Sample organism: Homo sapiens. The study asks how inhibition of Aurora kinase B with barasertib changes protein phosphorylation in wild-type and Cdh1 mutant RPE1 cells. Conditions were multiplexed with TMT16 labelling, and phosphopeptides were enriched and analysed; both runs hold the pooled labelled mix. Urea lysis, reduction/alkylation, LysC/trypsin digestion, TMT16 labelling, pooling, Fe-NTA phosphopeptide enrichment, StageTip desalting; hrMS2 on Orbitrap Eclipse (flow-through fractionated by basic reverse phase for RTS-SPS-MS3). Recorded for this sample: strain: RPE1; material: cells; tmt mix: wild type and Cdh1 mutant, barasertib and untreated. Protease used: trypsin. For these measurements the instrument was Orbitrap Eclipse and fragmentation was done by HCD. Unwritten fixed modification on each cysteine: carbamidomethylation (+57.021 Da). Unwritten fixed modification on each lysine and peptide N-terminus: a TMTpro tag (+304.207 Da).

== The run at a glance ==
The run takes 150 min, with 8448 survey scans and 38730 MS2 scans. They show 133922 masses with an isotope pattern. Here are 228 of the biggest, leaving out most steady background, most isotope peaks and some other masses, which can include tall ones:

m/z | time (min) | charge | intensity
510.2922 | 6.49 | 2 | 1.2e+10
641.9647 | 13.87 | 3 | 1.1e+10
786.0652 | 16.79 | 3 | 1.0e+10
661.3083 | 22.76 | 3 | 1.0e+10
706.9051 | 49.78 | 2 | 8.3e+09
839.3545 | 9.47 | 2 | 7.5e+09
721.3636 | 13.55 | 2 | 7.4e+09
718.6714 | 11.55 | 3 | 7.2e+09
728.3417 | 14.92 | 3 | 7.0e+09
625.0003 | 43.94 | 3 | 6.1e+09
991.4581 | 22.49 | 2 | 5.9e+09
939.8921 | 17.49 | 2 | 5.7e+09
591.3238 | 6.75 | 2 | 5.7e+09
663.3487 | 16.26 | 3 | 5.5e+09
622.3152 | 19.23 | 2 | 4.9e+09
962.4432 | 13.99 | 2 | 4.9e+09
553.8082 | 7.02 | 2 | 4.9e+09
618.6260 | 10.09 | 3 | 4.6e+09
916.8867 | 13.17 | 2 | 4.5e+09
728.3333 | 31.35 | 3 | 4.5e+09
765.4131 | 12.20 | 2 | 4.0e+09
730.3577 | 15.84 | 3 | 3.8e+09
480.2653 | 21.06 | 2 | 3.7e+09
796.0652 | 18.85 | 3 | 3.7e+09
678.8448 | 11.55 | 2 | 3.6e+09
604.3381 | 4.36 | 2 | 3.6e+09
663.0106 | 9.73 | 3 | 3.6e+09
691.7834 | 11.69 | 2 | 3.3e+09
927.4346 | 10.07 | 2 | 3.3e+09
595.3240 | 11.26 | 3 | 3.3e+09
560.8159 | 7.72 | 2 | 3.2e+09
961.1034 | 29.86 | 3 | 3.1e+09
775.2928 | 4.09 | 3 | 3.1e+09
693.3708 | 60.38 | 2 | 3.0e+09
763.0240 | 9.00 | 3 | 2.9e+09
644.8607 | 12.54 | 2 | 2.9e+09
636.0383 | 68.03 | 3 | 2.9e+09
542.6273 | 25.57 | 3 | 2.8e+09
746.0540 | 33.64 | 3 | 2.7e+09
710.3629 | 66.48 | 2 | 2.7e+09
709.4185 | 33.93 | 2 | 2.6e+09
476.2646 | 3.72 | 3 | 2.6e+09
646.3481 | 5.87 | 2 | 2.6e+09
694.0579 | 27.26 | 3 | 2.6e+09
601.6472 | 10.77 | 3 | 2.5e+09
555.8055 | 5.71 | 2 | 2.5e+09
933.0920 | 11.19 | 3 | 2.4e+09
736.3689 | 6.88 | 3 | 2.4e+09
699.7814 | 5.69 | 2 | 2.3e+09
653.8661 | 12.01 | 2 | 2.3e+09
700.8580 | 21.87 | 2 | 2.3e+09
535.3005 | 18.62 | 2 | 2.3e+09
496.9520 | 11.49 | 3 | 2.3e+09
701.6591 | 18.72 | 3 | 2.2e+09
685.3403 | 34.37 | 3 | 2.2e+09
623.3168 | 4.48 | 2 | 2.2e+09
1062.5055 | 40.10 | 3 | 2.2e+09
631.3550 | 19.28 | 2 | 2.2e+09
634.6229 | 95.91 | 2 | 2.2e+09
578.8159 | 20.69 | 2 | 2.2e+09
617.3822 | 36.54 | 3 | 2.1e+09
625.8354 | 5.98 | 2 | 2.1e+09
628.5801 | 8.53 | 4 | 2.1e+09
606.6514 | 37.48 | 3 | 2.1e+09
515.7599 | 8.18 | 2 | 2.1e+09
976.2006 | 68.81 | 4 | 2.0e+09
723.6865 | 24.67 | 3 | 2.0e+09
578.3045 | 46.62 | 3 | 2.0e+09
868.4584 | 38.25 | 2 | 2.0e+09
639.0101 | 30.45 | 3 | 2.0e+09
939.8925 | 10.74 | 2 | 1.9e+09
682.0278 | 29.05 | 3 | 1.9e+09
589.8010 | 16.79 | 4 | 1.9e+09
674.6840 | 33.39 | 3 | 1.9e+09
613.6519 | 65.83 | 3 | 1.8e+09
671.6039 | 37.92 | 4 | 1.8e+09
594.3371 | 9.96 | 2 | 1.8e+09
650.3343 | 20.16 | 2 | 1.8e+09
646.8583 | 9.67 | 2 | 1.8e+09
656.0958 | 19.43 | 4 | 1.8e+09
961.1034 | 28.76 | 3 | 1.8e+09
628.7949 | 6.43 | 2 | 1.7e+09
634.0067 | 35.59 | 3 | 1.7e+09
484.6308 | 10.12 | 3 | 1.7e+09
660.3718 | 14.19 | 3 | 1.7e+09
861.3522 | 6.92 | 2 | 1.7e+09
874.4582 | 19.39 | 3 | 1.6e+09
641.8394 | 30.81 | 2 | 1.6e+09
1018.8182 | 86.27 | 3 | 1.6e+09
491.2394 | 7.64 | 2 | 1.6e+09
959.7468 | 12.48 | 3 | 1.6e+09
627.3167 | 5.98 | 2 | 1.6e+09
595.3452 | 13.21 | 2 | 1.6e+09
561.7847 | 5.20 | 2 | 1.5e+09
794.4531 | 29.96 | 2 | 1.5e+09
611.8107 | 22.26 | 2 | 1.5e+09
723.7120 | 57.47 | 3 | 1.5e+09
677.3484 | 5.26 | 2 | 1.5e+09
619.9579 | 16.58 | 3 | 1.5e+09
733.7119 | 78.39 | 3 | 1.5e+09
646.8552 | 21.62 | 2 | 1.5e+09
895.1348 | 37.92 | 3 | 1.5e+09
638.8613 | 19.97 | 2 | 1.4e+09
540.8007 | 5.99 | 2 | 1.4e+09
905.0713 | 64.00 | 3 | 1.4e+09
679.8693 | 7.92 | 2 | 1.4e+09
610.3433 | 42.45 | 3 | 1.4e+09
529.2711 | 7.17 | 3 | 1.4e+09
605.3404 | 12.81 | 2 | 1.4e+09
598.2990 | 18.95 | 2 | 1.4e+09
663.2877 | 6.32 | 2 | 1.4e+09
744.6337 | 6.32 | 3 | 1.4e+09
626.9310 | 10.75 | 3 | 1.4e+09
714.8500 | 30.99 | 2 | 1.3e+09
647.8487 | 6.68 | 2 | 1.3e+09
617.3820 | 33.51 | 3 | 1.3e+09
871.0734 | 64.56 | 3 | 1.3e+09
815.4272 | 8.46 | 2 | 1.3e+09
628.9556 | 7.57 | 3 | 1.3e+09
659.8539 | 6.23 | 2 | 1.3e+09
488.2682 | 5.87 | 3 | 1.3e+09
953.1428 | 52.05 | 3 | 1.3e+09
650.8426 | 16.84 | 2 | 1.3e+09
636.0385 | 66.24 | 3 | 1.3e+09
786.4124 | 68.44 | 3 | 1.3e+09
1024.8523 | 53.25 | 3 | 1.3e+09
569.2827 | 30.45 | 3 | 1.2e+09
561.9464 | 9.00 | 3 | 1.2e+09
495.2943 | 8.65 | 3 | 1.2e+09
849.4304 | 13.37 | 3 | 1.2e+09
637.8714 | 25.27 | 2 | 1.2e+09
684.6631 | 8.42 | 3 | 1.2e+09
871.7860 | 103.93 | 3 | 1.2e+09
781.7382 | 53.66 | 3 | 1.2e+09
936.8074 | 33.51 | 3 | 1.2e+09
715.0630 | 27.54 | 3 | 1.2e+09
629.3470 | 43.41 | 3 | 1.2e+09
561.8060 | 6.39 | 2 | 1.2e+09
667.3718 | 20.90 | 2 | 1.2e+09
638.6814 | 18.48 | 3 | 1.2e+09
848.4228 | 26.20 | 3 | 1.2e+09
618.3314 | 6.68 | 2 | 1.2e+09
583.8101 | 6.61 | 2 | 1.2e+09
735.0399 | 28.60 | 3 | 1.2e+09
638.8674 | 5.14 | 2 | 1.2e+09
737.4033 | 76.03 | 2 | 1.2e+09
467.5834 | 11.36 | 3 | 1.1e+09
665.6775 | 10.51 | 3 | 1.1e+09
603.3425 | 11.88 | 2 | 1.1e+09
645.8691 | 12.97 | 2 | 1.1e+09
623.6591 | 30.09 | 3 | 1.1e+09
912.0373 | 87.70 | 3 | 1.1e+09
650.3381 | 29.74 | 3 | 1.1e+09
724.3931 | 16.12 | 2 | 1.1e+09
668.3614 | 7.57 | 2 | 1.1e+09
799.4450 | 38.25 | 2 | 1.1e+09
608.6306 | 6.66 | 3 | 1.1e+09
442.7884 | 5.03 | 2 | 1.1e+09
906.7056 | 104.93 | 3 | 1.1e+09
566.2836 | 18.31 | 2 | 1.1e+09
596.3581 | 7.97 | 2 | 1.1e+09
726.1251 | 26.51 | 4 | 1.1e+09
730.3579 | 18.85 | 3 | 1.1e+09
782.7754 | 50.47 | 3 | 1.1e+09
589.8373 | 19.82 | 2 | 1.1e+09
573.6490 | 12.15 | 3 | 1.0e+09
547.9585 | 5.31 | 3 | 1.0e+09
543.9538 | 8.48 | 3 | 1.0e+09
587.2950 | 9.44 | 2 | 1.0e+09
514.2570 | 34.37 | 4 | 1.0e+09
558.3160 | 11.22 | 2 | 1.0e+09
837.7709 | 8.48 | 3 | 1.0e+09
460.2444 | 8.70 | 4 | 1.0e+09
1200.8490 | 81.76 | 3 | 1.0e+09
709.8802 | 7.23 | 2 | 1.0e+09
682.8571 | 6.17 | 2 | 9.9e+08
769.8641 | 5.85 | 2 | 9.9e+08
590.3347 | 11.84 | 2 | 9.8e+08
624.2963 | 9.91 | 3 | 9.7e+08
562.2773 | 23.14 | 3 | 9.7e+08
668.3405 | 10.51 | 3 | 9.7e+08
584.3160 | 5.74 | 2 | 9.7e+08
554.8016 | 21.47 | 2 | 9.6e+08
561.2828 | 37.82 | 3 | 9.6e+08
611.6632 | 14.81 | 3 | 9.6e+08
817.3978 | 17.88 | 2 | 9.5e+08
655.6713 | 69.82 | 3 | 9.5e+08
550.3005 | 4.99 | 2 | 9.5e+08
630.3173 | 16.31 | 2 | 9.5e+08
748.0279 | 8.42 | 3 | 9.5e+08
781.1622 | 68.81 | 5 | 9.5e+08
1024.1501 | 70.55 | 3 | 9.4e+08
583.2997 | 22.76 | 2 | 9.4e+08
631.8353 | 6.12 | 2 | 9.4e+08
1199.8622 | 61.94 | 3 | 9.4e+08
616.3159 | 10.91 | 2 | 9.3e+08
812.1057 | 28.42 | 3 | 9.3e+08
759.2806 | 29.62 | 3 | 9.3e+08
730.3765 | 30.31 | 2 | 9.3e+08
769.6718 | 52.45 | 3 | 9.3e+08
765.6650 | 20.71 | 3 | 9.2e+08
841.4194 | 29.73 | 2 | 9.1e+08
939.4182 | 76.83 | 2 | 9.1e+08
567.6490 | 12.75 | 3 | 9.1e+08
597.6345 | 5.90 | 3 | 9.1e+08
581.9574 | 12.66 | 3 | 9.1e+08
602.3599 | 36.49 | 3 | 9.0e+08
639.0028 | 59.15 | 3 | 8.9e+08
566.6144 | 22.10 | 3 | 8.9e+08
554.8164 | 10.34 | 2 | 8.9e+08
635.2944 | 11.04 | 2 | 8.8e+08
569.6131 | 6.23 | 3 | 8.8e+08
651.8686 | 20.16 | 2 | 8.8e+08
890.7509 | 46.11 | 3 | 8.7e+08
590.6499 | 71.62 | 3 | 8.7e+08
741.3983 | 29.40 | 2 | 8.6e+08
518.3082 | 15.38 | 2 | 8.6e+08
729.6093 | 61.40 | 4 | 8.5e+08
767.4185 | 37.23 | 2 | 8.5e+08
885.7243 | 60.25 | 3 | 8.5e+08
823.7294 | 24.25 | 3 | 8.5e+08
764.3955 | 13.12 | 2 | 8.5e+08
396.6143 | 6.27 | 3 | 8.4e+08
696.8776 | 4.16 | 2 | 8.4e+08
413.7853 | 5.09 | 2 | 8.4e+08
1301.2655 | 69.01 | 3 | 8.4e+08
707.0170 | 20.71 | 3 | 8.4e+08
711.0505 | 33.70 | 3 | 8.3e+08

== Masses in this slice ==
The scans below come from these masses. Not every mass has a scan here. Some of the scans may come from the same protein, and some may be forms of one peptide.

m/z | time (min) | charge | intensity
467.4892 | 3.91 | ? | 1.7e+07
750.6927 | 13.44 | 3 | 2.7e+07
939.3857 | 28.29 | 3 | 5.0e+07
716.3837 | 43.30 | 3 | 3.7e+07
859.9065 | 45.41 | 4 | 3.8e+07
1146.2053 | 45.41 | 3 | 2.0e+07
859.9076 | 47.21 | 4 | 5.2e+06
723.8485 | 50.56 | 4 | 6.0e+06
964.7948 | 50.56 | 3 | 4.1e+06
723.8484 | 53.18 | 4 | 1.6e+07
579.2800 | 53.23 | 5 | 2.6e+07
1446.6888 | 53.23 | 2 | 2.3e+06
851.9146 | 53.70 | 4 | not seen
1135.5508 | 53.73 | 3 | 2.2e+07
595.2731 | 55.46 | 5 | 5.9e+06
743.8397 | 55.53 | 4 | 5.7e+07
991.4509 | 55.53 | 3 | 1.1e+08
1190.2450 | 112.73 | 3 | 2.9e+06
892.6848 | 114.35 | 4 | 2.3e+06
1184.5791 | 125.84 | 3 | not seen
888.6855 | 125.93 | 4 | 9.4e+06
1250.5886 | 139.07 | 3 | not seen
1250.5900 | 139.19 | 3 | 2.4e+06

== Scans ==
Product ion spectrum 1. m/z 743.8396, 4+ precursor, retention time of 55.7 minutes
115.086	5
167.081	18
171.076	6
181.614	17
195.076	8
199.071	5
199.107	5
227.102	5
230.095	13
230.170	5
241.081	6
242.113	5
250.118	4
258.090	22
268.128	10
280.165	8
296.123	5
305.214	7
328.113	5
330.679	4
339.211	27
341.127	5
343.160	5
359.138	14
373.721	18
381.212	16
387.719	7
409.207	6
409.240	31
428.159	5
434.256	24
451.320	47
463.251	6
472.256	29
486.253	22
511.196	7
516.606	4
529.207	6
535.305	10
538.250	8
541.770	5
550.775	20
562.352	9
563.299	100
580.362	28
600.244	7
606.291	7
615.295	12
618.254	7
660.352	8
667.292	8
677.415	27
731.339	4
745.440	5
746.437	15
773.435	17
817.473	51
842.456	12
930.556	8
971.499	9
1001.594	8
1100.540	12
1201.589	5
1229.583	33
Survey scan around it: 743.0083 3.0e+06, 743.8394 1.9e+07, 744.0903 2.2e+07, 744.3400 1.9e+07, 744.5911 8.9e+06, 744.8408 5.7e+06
Explained peaks: {"451.320": "y1 +K", "580.362": "y2 +E", "677.415": "y3 +P", "339.211": "y3^2", "434.256": "b1 +E", "563.299": "b2 +E", "660.352": "b3 +P", "773.435": "b4 +L", "562.352": "y2-H2O", "746.437": "y4-H3PO4", "373.721": "y4-H3PO4^2", "817.473": "y5-H3PO4", "409.240": "y5-H3PO4^2", "930.556": "y6-H3PO4", "1001.594": "y7-H3PO4", "842.456": "b5-H3PO4", "971.499": "b6-H3PO4", "1100.540": "b7-H3PO4", "1229.583": "b8-H3PO4", "535.305": "a2", "745.440": "a4", "199.107": "int(EP-CO)", "227.102": "int(EP)", "230.095": "int(PC-CO)", "258.090": "int(PC)", "341.127": "int(PCT-H2O)", "359.138": "int(PCT)", "618.254": "int(PCTSTA)", "305.214": "tag ion"}
Peptide: EEPLS(+79.97)EEEPCTSTAIAS(+79.97)PEK (secure, 99%)
Source protein: Nucleolar protein 58 (NOP58, Q9Y2X3)

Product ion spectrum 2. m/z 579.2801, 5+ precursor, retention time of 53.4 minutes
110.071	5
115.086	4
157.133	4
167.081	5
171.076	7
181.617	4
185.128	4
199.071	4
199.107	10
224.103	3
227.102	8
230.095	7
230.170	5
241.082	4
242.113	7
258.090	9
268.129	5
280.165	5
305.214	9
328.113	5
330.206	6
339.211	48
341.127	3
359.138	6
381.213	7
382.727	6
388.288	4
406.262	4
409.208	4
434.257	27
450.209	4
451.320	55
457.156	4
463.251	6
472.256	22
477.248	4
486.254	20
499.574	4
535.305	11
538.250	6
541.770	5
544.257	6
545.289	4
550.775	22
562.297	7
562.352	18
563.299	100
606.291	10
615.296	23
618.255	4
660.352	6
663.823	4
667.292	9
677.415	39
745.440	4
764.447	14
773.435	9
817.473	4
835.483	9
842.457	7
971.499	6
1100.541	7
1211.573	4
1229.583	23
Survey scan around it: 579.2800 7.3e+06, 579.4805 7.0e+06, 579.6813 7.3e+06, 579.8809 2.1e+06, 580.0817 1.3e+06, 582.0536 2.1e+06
Against scan 1, this peptide measures about 79.97 Da lighter. The peaks in common include scan 1's b1, b2, b3, b4, y1, y3 and y3^2.
Explained peaks: {"451.320": "y1 +K", "677.415": "y3 +PE", "339.211": "y3^2", "764.447": "y4 +S", "382.727": "y4^2", "835.483": "y5 +A", "434.257": "b1 +E", "563.299": "b2 +E", "660.352": "b3 +P", "773.435": "b4 +L", "562.352": "y2-H2O", "330.206": "y3-H2O^2", "817.473": "y5-H2O", "545.289": "b2-H2O", "842.457": "b5-H3PO4", "971.499": "b6-H3PO4", "1100.541": "b7-H3PO4", "1229.583": "b8-H3PO4", "406.262": "a1", "535.305": "a2", "745.440": "a4", "157.133": "int(AI-CO)", "185.128": "int(AI)", "199.107": "int(EP-CO)", "227.102": "int(EP)", "230.095": "int(PC-CO)", "258.090": "int(PC)", "341.127": "int(PCT-H2O)", "359.138": "int(PCT)", "618.255": "int(PCTSTA)", "305.214": "tag ion"}
Peptide: EEPLS(+79.97)EEEPCTSTAIASPEK (secure, 99%)
Source protein: Nucleolar protein 58 (NOP58, Q9Y2X3)

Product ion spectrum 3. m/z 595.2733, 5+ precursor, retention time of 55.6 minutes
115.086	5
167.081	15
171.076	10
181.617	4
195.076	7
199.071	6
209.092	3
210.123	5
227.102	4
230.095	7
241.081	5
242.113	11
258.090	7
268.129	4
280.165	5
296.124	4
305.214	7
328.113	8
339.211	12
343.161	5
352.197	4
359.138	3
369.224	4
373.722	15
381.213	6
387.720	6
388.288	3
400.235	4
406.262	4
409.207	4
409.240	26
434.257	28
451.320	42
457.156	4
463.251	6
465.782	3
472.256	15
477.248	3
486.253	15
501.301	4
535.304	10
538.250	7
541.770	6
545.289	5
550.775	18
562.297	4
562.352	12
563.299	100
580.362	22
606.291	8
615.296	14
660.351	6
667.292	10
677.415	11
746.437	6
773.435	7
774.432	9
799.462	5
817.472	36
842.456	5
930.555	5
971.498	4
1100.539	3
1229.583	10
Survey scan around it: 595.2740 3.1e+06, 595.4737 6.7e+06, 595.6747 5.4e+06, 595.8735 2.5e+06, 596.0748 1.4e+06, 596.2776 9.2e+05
Same neutral mass as scan 1, at another charge and at about the same time. Recurring here: scan 1's b1, b2, b3, b4, y1, y2, y3 and y3^2.
Explained peaks: {"451.320": "y1 +K", "580.362": "y2 +E", "677.415": "y3 +P", "339.211": "y3^2", "434.257": "b1 +E", "563.299": "b2 +E", "660.351": "b3 +P", "773.435": "b4 +L", "562.352": "y2-H2O", "746.437": "y4-H3PO4", "373.722": "y4-H3PO4^2", "817.472": "y5-H3PO4", "409.240": "y5-H3PO4^2", "930.555": "y6-H3PO4", "465.782": "y6-H3PO4^2", "501.301": "y7-H3PO4^2", "545.289": "b2-H2O", "842.456": "b5-H3PO4", "971.498": "b6-H3PO4", "1100.539": "b7-H3PO4", "1229.583": "b8-H3PO4", "406.262": "a1", "535.304": "a2", "209.092": "int(EP-H2O)", "227.102": "int(EP)", "230.095": "int(PC-CO)", "258.090": "int(PC)", "359.138": "int(PCT)", "305.214": "tag ion"}
Peptide: EEPLS(+79.97)EEEPCTSTAIAS(+79.97)PEK (secure, 99%)
Source protein: Nucleolar protein 58 (NOP58, Q9Y2X3)

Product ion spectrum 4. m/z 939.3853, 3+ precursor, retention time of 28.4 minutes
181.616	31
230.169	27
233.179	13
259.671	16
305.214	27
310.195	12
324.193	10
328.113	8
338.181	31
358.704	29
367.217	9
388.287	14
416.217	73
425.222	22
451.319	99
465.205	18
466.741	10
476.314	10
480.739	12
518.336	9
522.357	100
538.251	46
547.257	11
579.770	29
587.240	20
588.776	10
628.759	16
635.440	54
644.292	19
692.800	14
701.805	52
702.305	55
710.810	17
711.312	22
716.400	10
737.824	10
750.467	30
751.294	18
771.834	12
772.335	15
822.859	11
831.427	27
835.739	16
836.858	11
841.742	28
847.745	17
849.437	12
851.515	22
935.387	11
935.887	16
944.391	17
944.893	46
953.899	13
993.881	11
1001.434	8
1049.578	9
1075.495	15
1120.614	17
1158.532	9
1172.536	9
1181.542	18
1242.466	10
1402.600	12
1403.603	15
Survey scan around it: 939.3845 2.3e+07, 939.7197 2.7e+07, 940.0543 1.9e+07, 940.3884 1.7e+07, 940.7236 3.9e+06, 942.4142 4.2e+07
Explained peaks: none made
Peptide: unknown

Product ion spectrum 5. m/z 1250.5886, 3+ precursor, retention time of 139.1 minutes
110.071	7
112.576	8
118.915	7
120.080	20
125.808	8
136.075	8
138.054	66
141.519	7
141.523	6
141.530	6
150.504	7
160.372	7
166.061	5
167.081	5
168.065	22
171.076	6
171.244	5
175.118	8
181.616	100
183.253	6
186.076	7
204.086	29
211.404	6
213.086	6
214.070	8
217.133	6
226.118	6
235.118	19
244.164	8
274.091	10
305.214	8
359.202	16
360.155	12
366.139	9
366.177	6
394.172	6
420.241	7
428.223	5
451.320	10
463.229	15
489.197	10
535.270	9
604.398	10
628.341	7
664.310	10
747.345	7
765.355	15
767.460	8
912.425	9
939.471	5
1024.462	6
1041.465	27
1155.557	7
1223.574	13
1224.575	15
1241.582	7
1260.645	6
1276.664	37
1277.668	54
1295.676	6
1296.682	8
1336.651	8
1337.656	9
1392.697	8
Explained peaks: {"175.118": "y1 +R", "359.202": "y3 +PS", "420.241": "b1 +D", "535.270": "b2 +D", "664.310": "b3 +E", "765.355": "b4 +T", "912.425": "b5 +F", "1041.465": "b6 +E", "1241.582": "b8 +IS", "428.223": "y4-H3PO4", "628.341": "y6-H3PO4", "1276.664": "y11-H3PO4", "747.345": "b4-H2O", "1223.574": "b8-H2O", "1336.651": "b9-H2O", "360.155": "int(PFD)", "366.177": "int(HLD)", "463.229": "int(PHLD)", "489.197": "int(PFDE)", "110.071": "immonium H", "120.080": "immonium F", "136.075": "immonium Y", "305.214": "tag ion", "1224.575": "b8-H2O iso1", "1277.668": "y11-H3PO4 iso1", "1337.656": "b9-H2O iso1"}
Peptide: DDETFEISIPFDEAPHLDPQIFYSLS(+79.97)PSR (probable, 85%)
Source protein: Coiled-coil domain-containing protein 106 (CCDC106, Q9BWC9)

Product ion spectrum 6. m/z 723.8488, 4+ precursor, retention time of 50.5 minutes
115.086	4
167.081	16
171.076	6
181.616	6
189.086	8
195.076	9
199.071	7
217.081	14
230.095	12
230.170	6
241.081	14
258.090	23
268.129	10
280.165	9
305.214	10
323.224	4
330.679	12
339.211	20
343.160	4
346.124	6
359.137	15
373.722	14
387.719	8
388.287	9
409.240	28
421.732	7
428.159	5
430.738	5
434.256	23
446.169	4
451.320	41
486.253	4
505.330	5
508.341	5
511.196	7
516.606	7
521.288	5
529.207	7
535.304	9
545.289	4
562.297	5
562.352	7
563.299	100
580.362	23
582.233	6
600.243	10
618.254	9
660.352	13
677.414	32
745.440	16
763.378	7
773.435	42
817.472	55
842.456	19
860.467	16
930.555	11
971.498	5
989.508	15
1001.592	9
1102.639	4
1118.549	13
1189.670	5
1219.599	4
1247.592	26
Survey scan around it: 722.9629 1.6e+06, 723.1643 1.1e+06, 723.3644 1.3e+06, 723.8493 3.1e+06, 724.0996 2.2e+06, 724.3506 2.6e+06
Same neutral mass as scan 2, at another charge, but 3 min earlier. A modification may sit on another residue here, which would move the fragments between the two sites. Recurring here: that scan's b1, b2, b3, b4, y1, y3 and y3^2.
Explained peaks: {"451.320": "y1 +K", "580.362": "y2 +E", "677.414": "y3 +P", "339.211": "y3^2", "434.256": "b1 +E", "563.299": "b2 +E", "660.352": "b3 +P", "773.435": "b4 +L", "860.467": "b5 +S", "989.508": "b6 +E", "1118.549": "b7 +E", "1247.592": "b8 +E", "562.352": "y2-H2O", "373.722": "y4-H3PO4^2", "817.472": "y5-H3PO4", "409.240": "y5-H3PO4^2", "930.555": "y6-H3PO4", "1001.592": "y7-H3PO4", "1102.639": "y8-H3PO4", "1189.670": "y9-H3PO4", "545.289": "b2-H2O", "842.456": "b5-H2O", "971.498": "b6-H2O", "535.304": "a2", "745.440": "a4", "1219.599": "a8", "171.076": "int(TS-H2O)", "189.086": "int(TS)", "199.071": "int(SE-H2O)", "217.081": "int(SE)", "230.095": "int(PC-CO)", "258.090": "int(PC)", "346.124": "int(SEE)", "359.137": "int(PCT)", "446.169": "int(PCTS)", "618.254": "int(PCTSTA)", "305.214": "tag ion"}
Peptide: EEPLSEEEPCTSTAIAS(+79.97)PEK (secure, 99%)
Source protein: Nucleolar protein 58 (NOP58, Q9Y2X3)

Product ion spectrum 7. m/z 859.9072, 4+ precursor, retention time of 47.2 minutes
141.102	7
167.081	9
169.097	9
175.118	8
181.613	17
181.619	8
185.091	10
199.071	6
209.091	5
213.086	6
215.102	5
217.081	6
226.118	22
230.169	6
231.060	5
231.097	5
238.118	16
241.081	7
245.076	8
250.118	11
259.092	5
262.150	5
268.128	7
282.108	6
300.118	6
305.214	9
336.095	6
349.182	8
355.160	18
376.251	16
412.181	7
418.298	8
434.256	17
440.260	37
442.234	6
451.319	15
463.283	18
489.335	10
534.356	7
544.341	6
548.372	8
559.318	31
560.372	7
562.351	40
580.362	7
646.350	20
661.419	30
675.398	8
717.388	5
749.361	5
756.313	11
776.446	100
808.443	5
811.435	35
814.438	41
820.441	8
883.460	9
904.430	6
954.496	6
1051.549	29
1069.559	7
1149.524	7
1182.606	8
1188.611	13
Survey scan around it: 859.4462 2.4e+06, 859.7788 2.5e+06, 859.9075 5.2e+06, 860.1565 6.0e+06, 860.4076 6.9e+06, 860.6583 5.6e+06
Explained peaks: {"175.118": "y1 +R", "262.150": "y2 +S", "349.182": "y3 +S", "559.318": "y5 +PL", "646.350": "y6 +S", "717.388": "y7 +A", "814.438": "y8 +P", "1149.524": "y11 +PAS(+79.97)", "376.251": "b1 +A", "463.283": "b2 +S", "562.351": "b3 +V", "661.419": "b4 +V", "776.446": "b5 +D", "883.460": "y9-H3PO4", "442.234": "y9-H3PO4^2", "954.496": "y10-H3PO4", "1051.549": "y11-H3PO4", "544.341": "b3-H2O", "534.356": "a3", "141.102": "int(PA-CO)", "167.081": "int(PS-H2O)", "169.097": "int(PA)", "185.091": "int(PS)", "199.071": "int(ES-H2O)", "213.086": "int(DP)", "215.102": "int(VD)", "217.081": "int(ES)", "226.118": "int(PQ)", "231.097": "int(TE)", "282.108": "int(DPS-H2O)", "300.118": "int(DPS)", "336.095": "int(PAS(+79.97))", "355.160": "int(PQE)", "412.181": "int(PQEG)", "305.214": "tag ion"}
Peptide: ASVVDPSTESSPAPQEGSEQPAS(+79.97)PASPLSSR (secure, 99%)
Source protein: TBC1 domain family member 9B (TBC1D9B, Q66K14)

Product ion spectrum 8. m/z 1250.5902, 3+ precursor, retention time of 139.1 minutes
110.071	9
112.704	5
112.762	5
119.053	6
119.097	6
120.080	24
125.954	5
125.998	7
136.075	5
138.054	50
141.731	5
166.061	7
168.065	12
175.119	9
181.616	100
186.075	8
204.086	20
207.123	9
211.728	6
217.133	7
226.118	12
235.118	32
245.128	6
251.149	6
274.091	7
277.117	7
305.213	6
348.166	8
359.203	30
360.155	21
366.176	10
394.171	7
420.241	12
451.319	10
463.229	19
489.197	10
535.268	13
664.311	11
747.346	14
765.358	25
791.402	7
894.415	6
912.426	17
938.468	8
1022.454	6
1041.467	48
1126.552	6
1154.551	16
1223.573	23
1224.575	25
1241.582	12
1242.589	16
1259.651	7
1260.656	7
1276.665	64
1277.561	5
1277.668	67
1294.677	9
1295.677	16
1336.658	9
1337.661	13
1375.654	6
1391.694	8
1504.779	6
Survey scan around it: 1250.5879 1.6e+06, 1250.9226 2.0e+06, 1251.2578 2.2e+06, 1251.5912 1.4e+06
Same precursor as scan 5 and at about the same time. Recurring here: scan 5's b2, b3, b4, b5, b6, b8, y1 and y3.
Explained peaks: {"175.119": "y1 +R", "359.203": "y3 +PS", "420.241": "b1 +D", "535.268": "b2 +D", "664.311": "b3 +E", "765.358": "b4 +T", "912.426": "b5 +F", "1041.467": "b6 +E", "1154.551": "b7 +I", "1241.582": "b8 +S", "791.402": "y7-H3PO4", "938.468": "y8-H3PO4", "1276.665": "y11-H3PO4", "1391.694": "y12-H3PO4", "1504.779": "y13-H3PO4", "747.346": "b4-H2O", "894.415": "b5-H2O", "1223.573": "b8-H2O", "1336.658": "b9-H2O", "1126.552": "a7", "360.155": "int(PFD)", "366.176": "int(HLD)", "463.229": "int(PHLD)", "489.197": "int(PFDE)", "110.071": "immonium H", "120.080": "immonium F", "136.075": "immonium Y", "305.213": "tag ion", "1224.575": "b8-H2O iso1", "1242.589": "b8 iso1", "1277.668": "y11-H3PO4 iso1", "1337.661": "b9-H2O iso1"}
Peptide: DDETFEISIPFDEAPHLDPQIFYSLS(+79.97)PSR (favoured, 80%); else DDETFEISIPFDEAPHLDPQIFYS(+79.97)LSPSR (outside chance, 20%)
Positional isomers that this scan does not fully resolve.
Source protein: Coiled-coil domain-containing protein 106 (CCDC106, Q9BWC9)

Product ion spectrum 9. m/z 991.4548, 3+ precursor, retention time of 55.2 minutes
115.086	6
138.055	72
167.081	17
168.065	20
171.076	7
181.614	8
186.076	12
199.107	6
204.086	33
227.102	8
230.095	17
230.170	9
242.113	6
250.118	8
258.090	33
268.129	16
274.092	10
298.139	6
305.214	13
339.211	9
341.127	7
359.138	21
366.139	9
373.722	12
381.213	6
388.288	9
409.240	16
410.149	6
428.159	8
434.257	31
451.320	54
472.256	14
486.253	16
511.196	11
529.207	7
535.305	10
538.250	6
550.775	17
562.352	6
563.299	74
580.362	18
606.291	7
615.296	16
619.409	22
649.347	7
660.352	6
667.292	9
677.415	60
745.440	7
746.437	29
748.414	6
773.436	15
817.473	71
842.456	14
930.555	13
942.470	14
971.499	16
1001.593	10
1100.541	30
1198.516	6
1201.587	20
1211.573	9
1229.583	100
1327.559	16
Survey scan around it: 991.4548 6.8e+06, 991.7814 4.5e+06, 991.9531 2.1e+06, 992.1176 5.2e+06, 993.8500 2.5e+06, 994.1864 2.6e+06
Same neutral mass as scan 3, at another charge and at about the same time. The peaks in common include scan 3's b1, b2, b3, b4, y1, y2, y3 and y3^2.
Explained peaks: {"451.320": "y1 +K", "580.362": "y2 +E", "677.415": "y3 +P", "339.211": "y3^2", "434.257": "b1 +E", "563.299": "b2 +E", "660.352": "b3 +P", "773.436": "b4 +L", "1198.516": "b7 +S(+79.97)EE", "1327.559": "b8 +E", "562.352": "y2-H2O", "746.437": "y4-H3PO4", "373.722": "y4-H3PO4^2", "817.473": "y5-H3PO4", "409.240": "y5-H3PO4^2", "930.555": "y6-H3PO4", "1001.593": "y7-H3PO4", "842.456": "b5-H3PO4", "971.499": "b6-H3PO4", "1100.541": "b7-H3PO4", "1229.583": "b8-H3PO4", "535.305": "a2", "745.440": "a4", "199.107": "int(EP-CO)", "227.102": "int(EP)", "230.095": "int(PC-CO)", "258.090": "int(PC)", "341.127": "int(PCT-H2O)", "359.138": "int(PCT)", "305.214": "tag ion"}
Peptide: EEPLS(+79.97)EEEPCTSTAIAS(+79.97)PEK (secure, 99%)
Source protein: Nucleolar protein 58 (NOP58, Q9Y2X3)

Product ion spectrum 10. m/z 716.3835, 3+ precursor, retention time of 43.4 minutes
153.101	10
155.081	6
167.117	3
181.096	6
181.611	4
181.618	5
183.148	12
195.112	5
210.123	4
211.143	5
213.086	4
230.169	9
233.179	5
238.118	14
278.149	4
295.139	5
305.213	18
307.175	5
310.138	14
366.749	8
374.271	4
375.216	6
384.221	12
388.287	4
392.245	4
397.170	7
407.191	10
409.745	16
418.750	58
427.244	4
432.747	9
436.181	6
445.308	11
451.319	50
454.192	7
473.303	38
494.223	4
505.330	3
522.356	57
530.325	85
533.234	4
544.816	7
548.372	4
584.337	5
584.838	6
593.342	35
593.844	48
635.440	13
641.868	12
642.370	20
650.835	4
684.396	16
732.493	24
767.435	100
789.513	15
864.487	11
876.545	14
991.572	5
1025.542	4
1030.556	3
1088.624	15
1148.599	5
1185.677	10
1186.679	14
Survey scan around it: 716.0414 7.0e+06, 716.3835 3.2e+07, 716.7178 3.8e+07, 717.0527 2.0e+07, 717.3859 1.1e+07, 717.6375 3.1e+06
Explained peaks: {"451.319": "y1 +K", "522.356": "y2 +A", "635.440": "y3 +L", "732.493": "y4 +P", "366.749": "y4^2", "789.513": "y5 +G", "876.545": "y6 +S", "991.572": "y7 +D", "1088.624": "y8 +P", "544.816": "y8^2", "1185.677": "y9 +P", "593.342": "y9^2", "641.868": "y10^2 +P", "473.303": "b2 +PA", "530.325": "b3 +G", "684.396": "b5 +PG", "505.330": "y2-NH3", "584.337": "y9-H2O^2", "767.435": "b6-H3PO4", "864.487": "b7-H3PO4", "374.271": "a1", "445.308": "a2", "155.081": "int(GP)", "167.117": "int(PP-CO)", "183.148": "int(PL-CO)", "195.112": "int(PP)", "211.143": "int(PL)", "213.086": "int(PD)", "310.138": "int(PPD)", "397.170": "int(PPDS)", "407.191": "int(PPPD)", "454.192": "int(PPDSG)", "494.223": "int(PPPDS)", "305.213": "tag ion", "584.838": "y9-H2O^2 iso1", "593.844": "y9^2 iso1", "1186.679": "y9 iso1"}
Peptide: PAGPGT(+79.97)PPPDSGPLAK (secure, 99%)
Source protein: eIF-2-alpha kinase GCN2 (EIF2AK4, Q9P2K8)

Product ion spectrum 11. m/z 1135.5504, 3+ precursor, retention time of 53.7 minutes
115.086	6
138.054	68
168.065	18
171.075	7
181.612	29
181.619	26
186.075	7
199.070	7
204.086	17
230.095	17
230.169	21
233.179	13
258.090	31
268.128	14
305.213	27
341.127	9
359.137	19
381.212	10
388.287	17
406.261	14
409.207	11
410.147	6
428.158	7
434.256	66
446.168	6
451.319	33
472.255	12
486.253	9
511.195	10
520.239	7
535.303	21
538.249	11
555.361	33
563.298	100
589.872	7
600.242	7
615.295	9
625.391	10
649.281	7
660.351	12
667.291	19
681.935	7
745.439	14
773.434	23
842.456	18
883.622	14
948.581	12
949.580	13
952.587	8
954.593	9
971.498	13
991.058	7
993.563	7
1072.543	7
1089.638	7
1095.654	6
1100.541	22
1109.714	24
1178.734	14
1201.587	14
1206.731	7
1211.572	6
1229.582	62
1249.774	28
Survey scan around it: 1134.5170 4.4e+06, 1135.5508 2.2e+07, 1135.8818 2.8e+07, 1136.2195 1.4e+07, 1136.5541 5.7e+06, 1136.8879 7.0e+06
Compared with scan 9, this peptide measures about 432.29 Da heavier. The peaks in common include scan 9's b1, b2, b3, b4 and y1. Moved by the same mass, divided by the ion's charge: scan 9's y3 to 1109.714 (y4 here), y3^2 to 555.361 (y4^2 here).
Explained peaks: {"451.319": "y1 +K", "883.622": "y2 +K", "1109.714": "y4 +PE", "555.361": "y4^2", "434.256": "b1 +E", "563.298": "b2 +E", "660.351": "b3 +P", "773.434": "b4 +L", "1178.734": "y5-H3PO4", "589.872": "y5-H3PO4^2", "1249.774": "y6-H3PO4", "625.391": "y6-H3PO4^2", "681.935": "y7-H3PO4^2", "842.456": "b5-H3PO4", "971.498": "b6-H3PO4", "1100.541": "b7-H3PO4", "1229.582": "b8-H3PO4", "406.261": "a1", "535.303": "a2", "745.439": "a4", "230.095": "int(PC-CO)", "258.090": "int(PC)", "341.127": "int(PCT-H2O)", "359.137": "int(PCT)", "446.168": "int(PCTS)", "305.213": "tag ion"}
Peptide: EEPLS(+79.97)EEEPCTSTAIAS(+79.97)PEKK (secure, 99%)
Source protein: Nucleolar protein 58 (NOP58, Q9Y2X3)

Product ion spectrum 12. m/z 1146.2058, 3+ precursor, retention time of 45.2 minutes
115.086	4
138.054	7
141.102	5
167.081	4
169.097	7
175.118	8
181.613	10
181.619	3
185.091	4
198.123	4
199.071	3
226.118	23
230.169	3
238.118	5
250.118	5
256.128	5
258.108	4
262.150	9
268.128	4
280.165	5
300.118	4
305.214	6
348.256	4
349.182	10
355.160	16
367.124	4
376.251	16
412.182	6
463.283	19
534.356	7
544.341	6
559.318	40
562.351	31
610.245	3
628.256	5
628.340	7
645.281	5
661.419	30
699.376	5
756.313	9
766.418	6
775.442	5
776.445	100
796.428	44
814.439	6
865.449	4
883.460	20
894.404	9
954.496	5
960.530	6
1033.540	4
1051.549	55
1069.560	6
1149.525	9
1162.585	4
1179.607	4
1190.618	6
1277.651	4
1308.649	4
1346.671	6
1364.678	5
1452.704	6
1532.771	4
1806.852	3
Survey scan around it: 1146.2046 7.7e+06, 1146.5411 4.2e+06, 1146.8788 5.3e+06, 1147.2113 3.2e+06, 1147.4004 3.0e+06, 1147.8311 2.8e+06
The same neutral mass as scan 7, in a different charge state, but 2 min earlier. A modification may sit on another residue here, which would move the fragments between the two sites. Shared peaks include that scan's b3, b4, b5, y1, y2, y3, y5 and y11.
Explained peaks: {"175.118": "y1 +R", "262.150": "y2 +S", "349.182": "y3 +S", "559.318": "y5 +PL", "280.165": "y5^2", "894.404": "y8 +PAS(+79.97)", "1149.525": "y11 +PAS", "376.251": "b1 +A", "463.283": "b2 +S", "562.351": "b3 +V", "661.419": "b4 +V", "776.445": "b5 +D", "960.530": "b7 +PS", "1190.618": "b9 +TE", "1277.651": "b10 +S", "1364.678": "b11 +S", "1532.771": "b13 +PA", "628.340": "y6-H3PO4", "699.376": "y7-H3PO4", "796.428": "y8-H3PO4", "883.460": "y9-H3PO4", "954.496": "y10-H3PO4", "1051.549": "y11-H3PO4", "1179.607": "y12-H3PO4", "1308.649": "y13-H3PO4", "1452.704": "y15-H3PO4", "1806.852": "y18-H3PO4", "544.341": "b3-H2O", "1346.671": "b11-H2O", "348.256": "a1", "534.356": "a3", "141.102": "int(PA-CO)", "167.081": "int(PS-H2O)", "169.097": "int(PA)", "185.091": "int(PS)", "198.123": "int(PQ-CO)", "226.118": "int(PQ)", "238.118": "int(SPA-H2O)", "256.128": "int(SPA)", "258.108": "int(QE)", "300.118": "int(DPS)", "355.160": "int(PQE)", "412.182": "int(PQEG)", "628.256": "int(PQEGSE)", "305.214": "tag ion"}
Peptide: ASVVDPSTESSPAPQEGSEQPASPAS(+79.97)PLSSR (secure, 99%)
Source protein: TBC1 domain family member 9B (TBC1D9B, Q66K14)

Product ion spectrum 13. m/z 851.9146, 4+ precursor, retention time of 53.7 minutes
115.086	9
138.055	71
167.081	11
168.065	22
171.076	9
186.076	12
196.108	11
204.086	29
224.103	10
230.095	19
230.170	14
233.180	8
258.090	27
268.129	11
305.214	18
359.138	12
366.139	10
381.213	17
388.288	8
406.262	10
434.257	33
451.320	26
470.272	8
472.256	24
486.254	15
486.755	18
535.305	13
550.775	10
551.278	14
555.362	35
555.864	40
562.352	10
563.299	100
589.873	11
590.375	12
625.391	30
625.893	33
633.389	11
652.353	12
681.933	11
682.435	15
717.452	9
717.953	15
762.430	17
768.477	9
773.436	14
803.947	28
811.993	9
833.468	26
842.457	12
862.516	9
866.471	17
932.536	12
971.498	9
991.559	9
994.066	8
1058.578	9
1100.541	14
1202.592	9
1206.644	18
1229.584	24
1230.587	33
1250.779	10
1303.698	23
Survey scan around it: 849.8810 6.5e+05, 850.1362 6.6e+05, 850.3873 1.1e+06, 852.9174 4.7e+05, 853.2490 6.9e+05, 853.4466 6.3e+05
Same neutral mass as scan 11, in a different charge state and at about the same time. Shared peaks include that scan's b1, b2, b4, y1 and y4^2.
Explained peaks: {"451.320": "y1 +K", "555.362": "y4^2 +PEK", "434.257": "b1 +E", "563.299": "b2 +E", "773.436": "b4 +PL", "589.873": "y5-H3PO4^2", "625.391": "y6-H3PO4^2", "681.933": "y7-H3PO4^2", "717.452": "y8-H3PO4^2", "842.457": "b5-H3PO4", "971.498": "b6-H3PO4", "1100.541": "b7-H3PO4", "1229.584": "b8-H3PO4", "406.262": "a1", "535.305": "a2", "359.138": "int(PCT)", "305.214": "tag ion", "555.864": "y4^2 iso1", "590.375": "y5-H3PO4^2 iso1", "625.893": "y6-H3PO4^2 iso1", "682.435": "y7-H3PO4^2 iso1", "717.953": "y8-H3PO4^2 iso1", "1230.587": "b8-H3PO4 iso1"}
Peptide: EEPLS(+79.97)EEEPCTSTAIAS(+79.97)PEKK (secure, 99%)
Source protein: Nucleolar protein 58 (NOP58, Q9Y2X3)

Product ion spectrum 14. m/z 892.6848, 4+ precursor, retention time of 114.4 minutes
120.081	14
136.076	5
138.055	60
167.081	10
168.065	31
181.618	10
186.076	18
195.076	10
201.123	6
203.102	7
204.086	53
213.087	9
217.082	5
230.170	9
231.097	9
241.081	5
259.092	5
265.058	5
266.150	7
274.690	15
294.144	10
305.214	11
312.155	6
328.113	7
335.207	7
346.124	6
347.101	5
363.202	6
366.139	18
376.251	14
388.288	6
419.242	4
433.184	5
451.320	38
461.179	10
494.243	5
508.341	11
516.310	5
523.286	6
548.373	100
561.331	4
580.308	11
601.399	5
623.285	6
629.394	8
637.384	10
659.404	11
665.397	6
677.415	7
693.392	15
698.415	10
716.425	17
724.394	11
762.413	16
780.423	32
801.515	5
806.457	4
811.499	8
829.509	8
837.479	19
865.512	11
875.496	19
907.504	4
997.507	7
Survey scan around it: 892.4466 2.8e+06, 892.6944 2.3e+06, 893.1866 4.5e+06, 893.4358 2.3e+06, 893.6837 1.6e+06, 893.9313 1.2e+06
Explained peaks: {"451.320": "y1 +K", "548.373": "y2 +P", "274.690": "y2^2", "677.415": "y3 +E", "806.457": "y4 +E", "907.504": "y5 +T", "376.251": "b1 +A", "523.286": "b2 +M(+15.99)", "580.308": "b3 +G", "693.392": "b4 +I", "780.423": "b5 +S", "659.404": "y3-H2O", "516.310": "b3-CH4SO", "629.394": "b4-CH4SO", "716.425": "b5-CH4SO", "762.413": "b5-H2O", "829.509": "b6-CH4SO", "875.496": "b6-H2O", "665.397": "a4", "328.113": "int(TED-H2O)", "346.124": "int(TED)", "461.179": "int(PS(+79.97)PV)", "120.081": "immonium F", "305.214": "tag ion"}
Peptide: AM(+15.99)GISIPS(+79.97)PVMENNFVDLTEDTEEPK (favoured, 80%)
Source protein: Bromodomain-containing protein 7 (BRD7, Q9NPI1), if the peptide is right

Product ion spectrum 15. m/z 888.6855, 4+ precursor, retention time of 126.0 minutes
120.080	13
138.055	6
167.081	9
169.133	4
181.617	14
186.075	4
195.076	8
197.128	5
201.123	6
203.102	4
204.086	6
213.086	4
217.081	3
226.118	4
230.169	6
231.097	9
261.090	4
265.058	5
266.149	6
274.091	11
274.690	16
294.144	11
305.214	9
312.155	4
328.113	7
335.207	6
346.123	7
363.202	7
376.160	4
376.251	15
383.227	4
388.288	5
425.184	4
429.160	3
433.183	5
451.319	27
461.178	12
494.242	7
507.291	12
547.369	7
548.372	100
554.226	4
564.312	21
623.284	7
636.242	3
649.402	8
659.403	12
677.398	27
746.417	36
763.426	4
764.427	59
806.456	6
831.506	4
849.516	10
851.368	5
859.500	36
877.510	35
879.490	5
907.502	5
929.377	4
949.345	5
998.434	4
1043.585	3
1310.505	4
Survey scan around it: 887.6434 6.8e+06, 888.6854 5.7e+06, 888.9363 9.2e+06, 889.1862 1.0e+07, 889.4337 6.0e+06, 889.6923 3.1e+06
Explained peaks: {"451.319": "y1 +K", "548.372": "y2 +P", "274.690": "y2^2", "806.456": "y4 +EE", "907.502": "y5 +T", "376.251": "b1 +A", "507.291": "b2 +M", "564.312": "b3 +G", "677.398": "b4 +I", "764.427": "b5 +S", "877.510": "b6 +I", "659.403": "y3-H2O", "746.417": "b5-H2O", "859.500": "b6-H2O", "1043.585": "b8-H3PO4", "649.402": "a4", "849.516": "a6", "169.133": "int(PV-CO)", "197.128": "int(PV)", "201.123": "int(IS)", "203.102": "int(TE-CO)", "213.086": "int(TE-H2O)", "217.081": "int(DT)", "231.097": "int(TE)", "261.090": "int(ME)", "265.058": "int(PS(+79.97))", "328.113": "int(TED-H2O)", "346.123": "int(TED)", "376.160": "int(NNF)", "461.178": "int(PS(+79.97)PV)", "120.080": "immonium F", "305.214": "tag ion"}
Peptide: AMGISIPS(+79.97)PVMENNFVDLTEDTEEPK (favoured, 80%); else AMGISIPSPVMENNFVDLT(+79.97)EDTEEPK (outside chance, 5%)
Positional isomers that this scan does not fully resolve.
Source protein: Bromodomain-containing protein 7 (BRD7, Q9NPI1)

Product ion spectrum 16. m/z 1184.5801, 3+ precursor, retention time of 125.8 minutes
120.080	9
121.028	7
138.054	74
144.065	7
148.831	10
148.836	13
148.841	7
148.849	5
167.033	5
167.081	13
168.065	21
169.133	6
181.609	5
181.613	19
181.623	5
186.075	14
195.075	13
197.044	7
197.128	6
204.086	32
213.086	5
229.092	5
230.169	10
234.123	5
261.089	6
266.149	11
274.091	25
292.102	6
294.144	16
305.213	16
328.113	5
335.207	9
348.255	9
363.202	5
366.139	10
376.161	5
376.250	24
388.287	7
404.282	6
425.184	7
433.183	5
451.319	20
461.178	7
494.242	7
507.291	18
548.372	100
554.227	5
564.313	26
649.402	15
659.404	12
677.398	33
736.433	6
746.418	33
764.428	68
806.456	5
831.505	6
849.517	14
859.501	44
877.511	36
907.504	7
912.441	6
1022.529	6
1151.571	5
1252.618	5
Explained peaks: {"451.319": "y1 +K", "548.372": "y2 +P", "806.456": "y4 +EE", "907.504": "y5 +T", "1022.529": "y6 +D", "1151.571": "y7 +E", "1252.618": "y8 +T", "376.250": "b1 +A", "507.291": "b2 +M", "564.313": "b3 +G", "677.398": "b4 +I", "764.428": "b5 +S", "877.511": "b6 +I", "659.404": "y3-H2O", "912.441": "y13-NH3^2", "746.418": "b5-H2O", "859.501": "b6-H2O", "348.255": "a1", "649.402": "a4", "736.433": "a5", "849.517": "a6", "169.133": "int(PV-CO)", "197.128": "int(PV)", "229.092": "int(NN)", "261.089": "int(ME)", "376.161": "int(NNF)", "461.178": "int(PS(+79.97)PV)", "120.080": "immonium F", "305.213": "tag ion"}
Peptide: AMGISIPS(+79.97)PVMENNFVDLTEDTEEPK (secure, 99%)
Source protein: Bromodomain-containing protein 7 (BRD7, Q9NPI1)

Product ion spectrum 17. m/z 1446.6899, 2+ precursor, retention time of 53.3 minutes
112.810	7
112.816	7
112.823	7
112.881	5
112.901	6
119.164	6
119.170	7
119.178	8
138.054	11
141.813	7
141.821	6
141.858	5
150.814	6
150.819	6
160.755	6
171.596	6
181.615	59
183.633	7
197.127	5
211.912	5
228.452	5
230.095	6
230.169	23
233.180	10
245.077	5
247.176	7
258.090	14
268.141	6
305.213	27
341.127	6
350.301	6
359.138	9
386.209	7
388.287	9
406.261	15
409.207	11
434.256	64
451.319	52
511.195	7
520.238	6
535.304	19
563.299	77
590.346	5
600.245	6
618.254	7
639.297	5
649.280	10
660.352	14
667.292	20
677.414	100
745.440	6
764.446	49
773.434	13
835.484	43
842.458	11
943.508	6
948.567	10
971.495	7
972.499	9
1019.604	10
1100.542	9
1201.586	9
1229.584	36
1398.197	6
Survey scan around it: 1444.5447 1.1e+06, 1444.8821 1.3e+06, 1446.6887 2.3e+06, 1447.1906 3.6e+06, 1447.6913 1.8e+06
Same neutral mass as scan 6, in a different charge state, but 3 min later. A modification may sit on another residue here, which would move the fragments between the two sites. The peaks in common include that scan's b1, b2, b3, b4, y1 and y3.
Explained peaks: {"451.319": "y1 +K", "677.414": "y3 +PE", "764.446": "y4 +S", "835.484": "y5 +A", "948.567": "y6 +I", "1019.604": "y7 +A", "434.256": "b1 +E", "563.299": "b2 +E", "660.352": "b3 +P", "773.434": "b4 +L", "842.458": "b5-H3PO4", "971.495": "b6-H3PO4", "1100.542": "b7-H3PO4", "1229.584": "b8-H3PO4", "406.261": "a1", "535.304": "a2", "745.440": "a4", "230.095": "int(PC-CO)", "258.090": "int(PC)", "341.127": "int(PCT-H2O)", "359.138": "int(PCT)", "618.254": "int(PCTSTA)", "305.213": "tag ion"}
Peptide: EEPLS(+79.97)EEEPCTSTAIASPEK (probable, 95%)
Source protein: Nucleolar protein 58 (NOP58, Q9Y2X3)

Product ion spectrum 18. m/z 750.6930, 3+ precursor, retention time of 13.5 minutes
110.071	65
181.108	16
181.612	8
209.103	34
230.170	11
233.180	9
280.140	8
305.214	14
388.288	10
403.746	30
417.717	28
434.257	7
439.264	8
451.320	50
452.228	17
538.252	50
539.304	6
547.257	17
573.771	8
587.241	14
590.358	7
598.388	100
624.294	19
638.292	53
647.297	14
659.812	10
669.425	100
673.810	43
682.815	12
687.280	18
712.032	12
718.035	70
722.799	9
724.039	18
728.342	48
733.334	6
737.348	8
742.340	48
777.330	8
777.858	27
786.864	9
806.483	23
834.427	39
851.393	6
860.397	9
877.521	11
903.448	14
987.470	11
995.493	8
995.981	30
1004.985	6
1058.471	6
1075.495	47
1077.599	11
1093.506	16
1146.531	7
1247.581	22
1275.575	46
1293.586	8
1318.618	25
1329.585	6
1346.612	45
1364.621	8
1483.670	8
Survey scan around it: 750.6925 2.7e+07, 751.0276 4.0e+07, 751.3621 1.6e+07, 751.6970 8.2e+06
Explained peaks: {"451.320": "y1 +K", "598.388": "y2 +F", "669.425": "y3 +A", "806.483": "y4 +H", "403.746": "y4^2", "877.521": "y5 +A", "439.264": "y5^2", "1077.599": "y7 +AE", "539.304": "y7^2", "434.257": "b1 +E", "590.358": "b2 +R", "834.427": "b4 +ED", "417.717": "b4^2", "587.241": "b7^2 +S(+79.97)GD", "687.280": "b9^2 +AE", "722.799": "b10^2 +A", "903.448": "b5-H3PO4", "452.228": "b5-H3PO4^2", "1075.495": "b7-H3PO4", "538.252": "b7-H3PO4^2", "1146.531": "b8-H3PO4", "573.771": "b8-H3PO4^2", "1275.575": "b9-H3PO4", "638.292": "b9-H3PO4^2", "1346.612": "b10-H3PO4", "673.810": "b10-H3PO4^2", "1483.670": "b11-H3PO4", "742.340": "b11-H3PO4^2", "777.858": "b12-H3PO4^2", "851.393": "b13-H3PO4^2", "718.035": "precursor-H3PO4^3", "181.108": "int(AH-CO)", "209.103": "int(AH)", "280.140": "int(AHA)", "110.071": "immonium H", "305.214": "tag ion"}
Peptide: EREDS(+79.97)GDAEAHAFK (secure, 99%)
Source protein: Bromodomain-containing protein 7 (BRD7, Q9NPI1)

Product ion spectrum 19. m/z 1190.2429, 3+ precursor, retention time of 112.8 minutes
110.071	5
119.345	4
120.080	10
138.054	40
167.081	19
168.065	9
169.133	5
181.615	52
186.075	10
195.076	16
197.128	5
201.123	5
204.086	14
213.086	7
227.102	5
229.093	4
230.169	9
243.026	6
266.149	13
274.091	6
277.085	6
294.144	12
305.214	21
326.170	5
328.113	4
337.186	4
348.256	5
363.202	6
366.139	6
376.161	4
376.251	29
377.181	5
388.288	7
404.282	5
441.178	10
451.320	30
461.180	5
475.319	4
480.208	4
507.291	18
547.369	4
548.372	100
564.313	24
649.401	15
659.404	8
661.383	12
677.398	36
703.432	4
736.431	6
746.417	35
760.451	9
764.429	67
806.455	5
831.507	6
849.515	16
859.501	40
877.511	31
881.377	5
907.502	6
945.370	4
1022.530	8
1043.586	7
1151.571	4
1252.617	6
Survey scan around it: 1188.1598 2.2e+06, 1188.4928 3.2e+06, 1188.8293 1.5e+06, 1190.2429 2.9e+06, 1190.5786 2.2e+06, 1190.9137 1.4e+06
Explained peaks: {"451.320": "y1 +K", "548.372": "y2 +P", "806.455": "y4 +EE", "907.502": "y5 +T", "1022.530": "y6 +D", "1151.571": "y7 +E", "1252.617": "y8 +T", "376.251": "b1 +A", "507.291": "b2 +M", "564.313": "b3 +G", "677.398": "b4 +I", "764.429": "b5 +S", "877.511": "b6 +I", "659.404": "y3-H2O", "746.417": "b5-H2O", "859.501": "b6-H2O", "1043.586": "b8-H3PO4", "348.256": "a1", "649.401": "a4", "736.431": "a5", "849.515": "a6", "169.133": "int(PV-CO)", "197.128": "int(PV)", "201.123": "int(IS)", "227.102": "int(EP)", "229.093": "int(NN)", "277.085": "int(M(+15.99)E)", "376.161": "int(NNF)", "461.180": "int(PS(+79.97)PV)", "120.080": "immonium F", "305.214": "tag ion"}
Peptide: AMGISIPS(+79.97)PVM(+15.99)ENNFVDLTEDTEEPK isolated at M+1 (secure, 98%)
Source protein: Bromodomain-containing protein 7 (BRD7, Q9NPI1)

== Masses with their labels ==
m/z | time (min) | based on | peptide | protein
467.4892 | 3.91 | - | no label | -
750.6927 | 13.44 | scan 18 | EREDS(+79.97)GDAEAHAFK | BRD7
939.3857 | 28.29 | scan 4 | no label | -
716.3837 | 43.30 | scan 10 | PAGPGT(+79.97)PPPDSGPLAK | EIF2AK4
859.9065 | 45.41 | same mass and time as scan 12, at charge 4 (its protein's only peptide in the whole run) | ASVVDPSTESSPAPQEGSEQPASPAS(+79.97)PLSSR | TBC1D9B (rests on one peptide)
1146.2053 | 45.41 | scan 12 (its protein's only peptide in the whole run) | ASVVDPSTESSPAPQEGSEQPASPAS(+79.97)PLSSR | TBC1D9B (rests on one peptide)
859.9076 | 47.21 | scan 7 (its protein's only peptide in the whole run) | ASVVDPSTESSPAPQEGSEQPAS(+79.97)PASPLSSR | TBC1D9B (rests on one peptide)
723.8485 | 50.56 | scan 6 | EEPLSEEEPCTSTAIAS(+79.97)PEK | NOP58
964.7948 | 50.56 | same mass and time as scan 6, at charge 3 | EEPLSEEEPCTSTAIAS(+79.97)PEK | NOP58
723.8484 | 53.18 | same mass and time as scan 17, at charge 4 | EEPLS(+79.97)EEEPCTSTAIASPEK | NOP58
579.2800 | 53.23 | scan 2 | EEPLS(+79.97)EEEPCTSTAIASPEK | NOP58
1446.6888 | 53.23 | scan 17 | EEPLS(+79.97)EEEPCTSTAIASPEK | NOP58
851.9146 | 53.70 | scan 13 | EEPLS(+79.97)EEEPCTSTAIAS(+79.97)PEKK | NOP58
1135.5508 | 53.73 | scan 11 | EEPLS(+79.97)EEEPCTSTAIAS(+79.97)PEKK | NOP58
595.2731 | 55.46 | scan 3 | EEPLS(+79.97)EEEPCTSTAIAS(+79.97)PEK | NOP58
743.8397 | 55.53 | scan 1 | EEPLS(+79.97)EEEPCTSTAIAS(+79.97)PEK | NOP58
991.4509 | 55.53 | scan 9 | EEPLS(+79.97)EEEPCTSTAIAS(+79.97)PEK | NOP58
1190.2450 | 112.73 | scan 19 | AMGISIPS(+79.97)PVM(+15.99)ENNFVDLTEDTEEPK isolated at M+1 | BRD7
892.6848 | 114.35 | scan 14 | AM(+15.99)GISIPS(+79.97)PVMENNFVDLTEDTEEPK (uncertain) | BRD7, if the peptide is right
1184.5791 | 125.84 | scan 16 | AMGISIPS(+79.97)PVMENNFVDLTEDTEEPK | BRD7
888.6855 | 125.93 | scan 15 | AMGISIPS(+79.97)PVMENNFVDLTEDTEEPK (site uncertain) | BRD7
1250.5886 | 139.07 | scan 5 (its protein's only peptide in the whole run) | DDETFEISIPFDEAPHLDPQIFYSLS(+79.97)PSR | CCDC106 (rests on one peptide)
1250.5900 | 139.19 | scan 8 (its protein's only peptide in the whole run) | DDETFEISIPFDEAPHLDPQIFYSLS(+79.97)PSR (site uncertain) | CCDC106 (rests on one peptide)

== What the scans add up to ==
- Scans 1, 2, 3, 6, 9, 11, 13 and 17: 2 peptides of Nucleolar protein 58 (NOP58, Q9Y2X3). These scans cover residues 498-518 of its 529 residues.
- Scans 15, 16, 18 and 19: 2 peptides of Bromodomain-containing protein 7 (BRD7, Q9NPI1). These scans cover residues 275-288 and 614-639 of its 651 residues. Scan 14 may belong here too.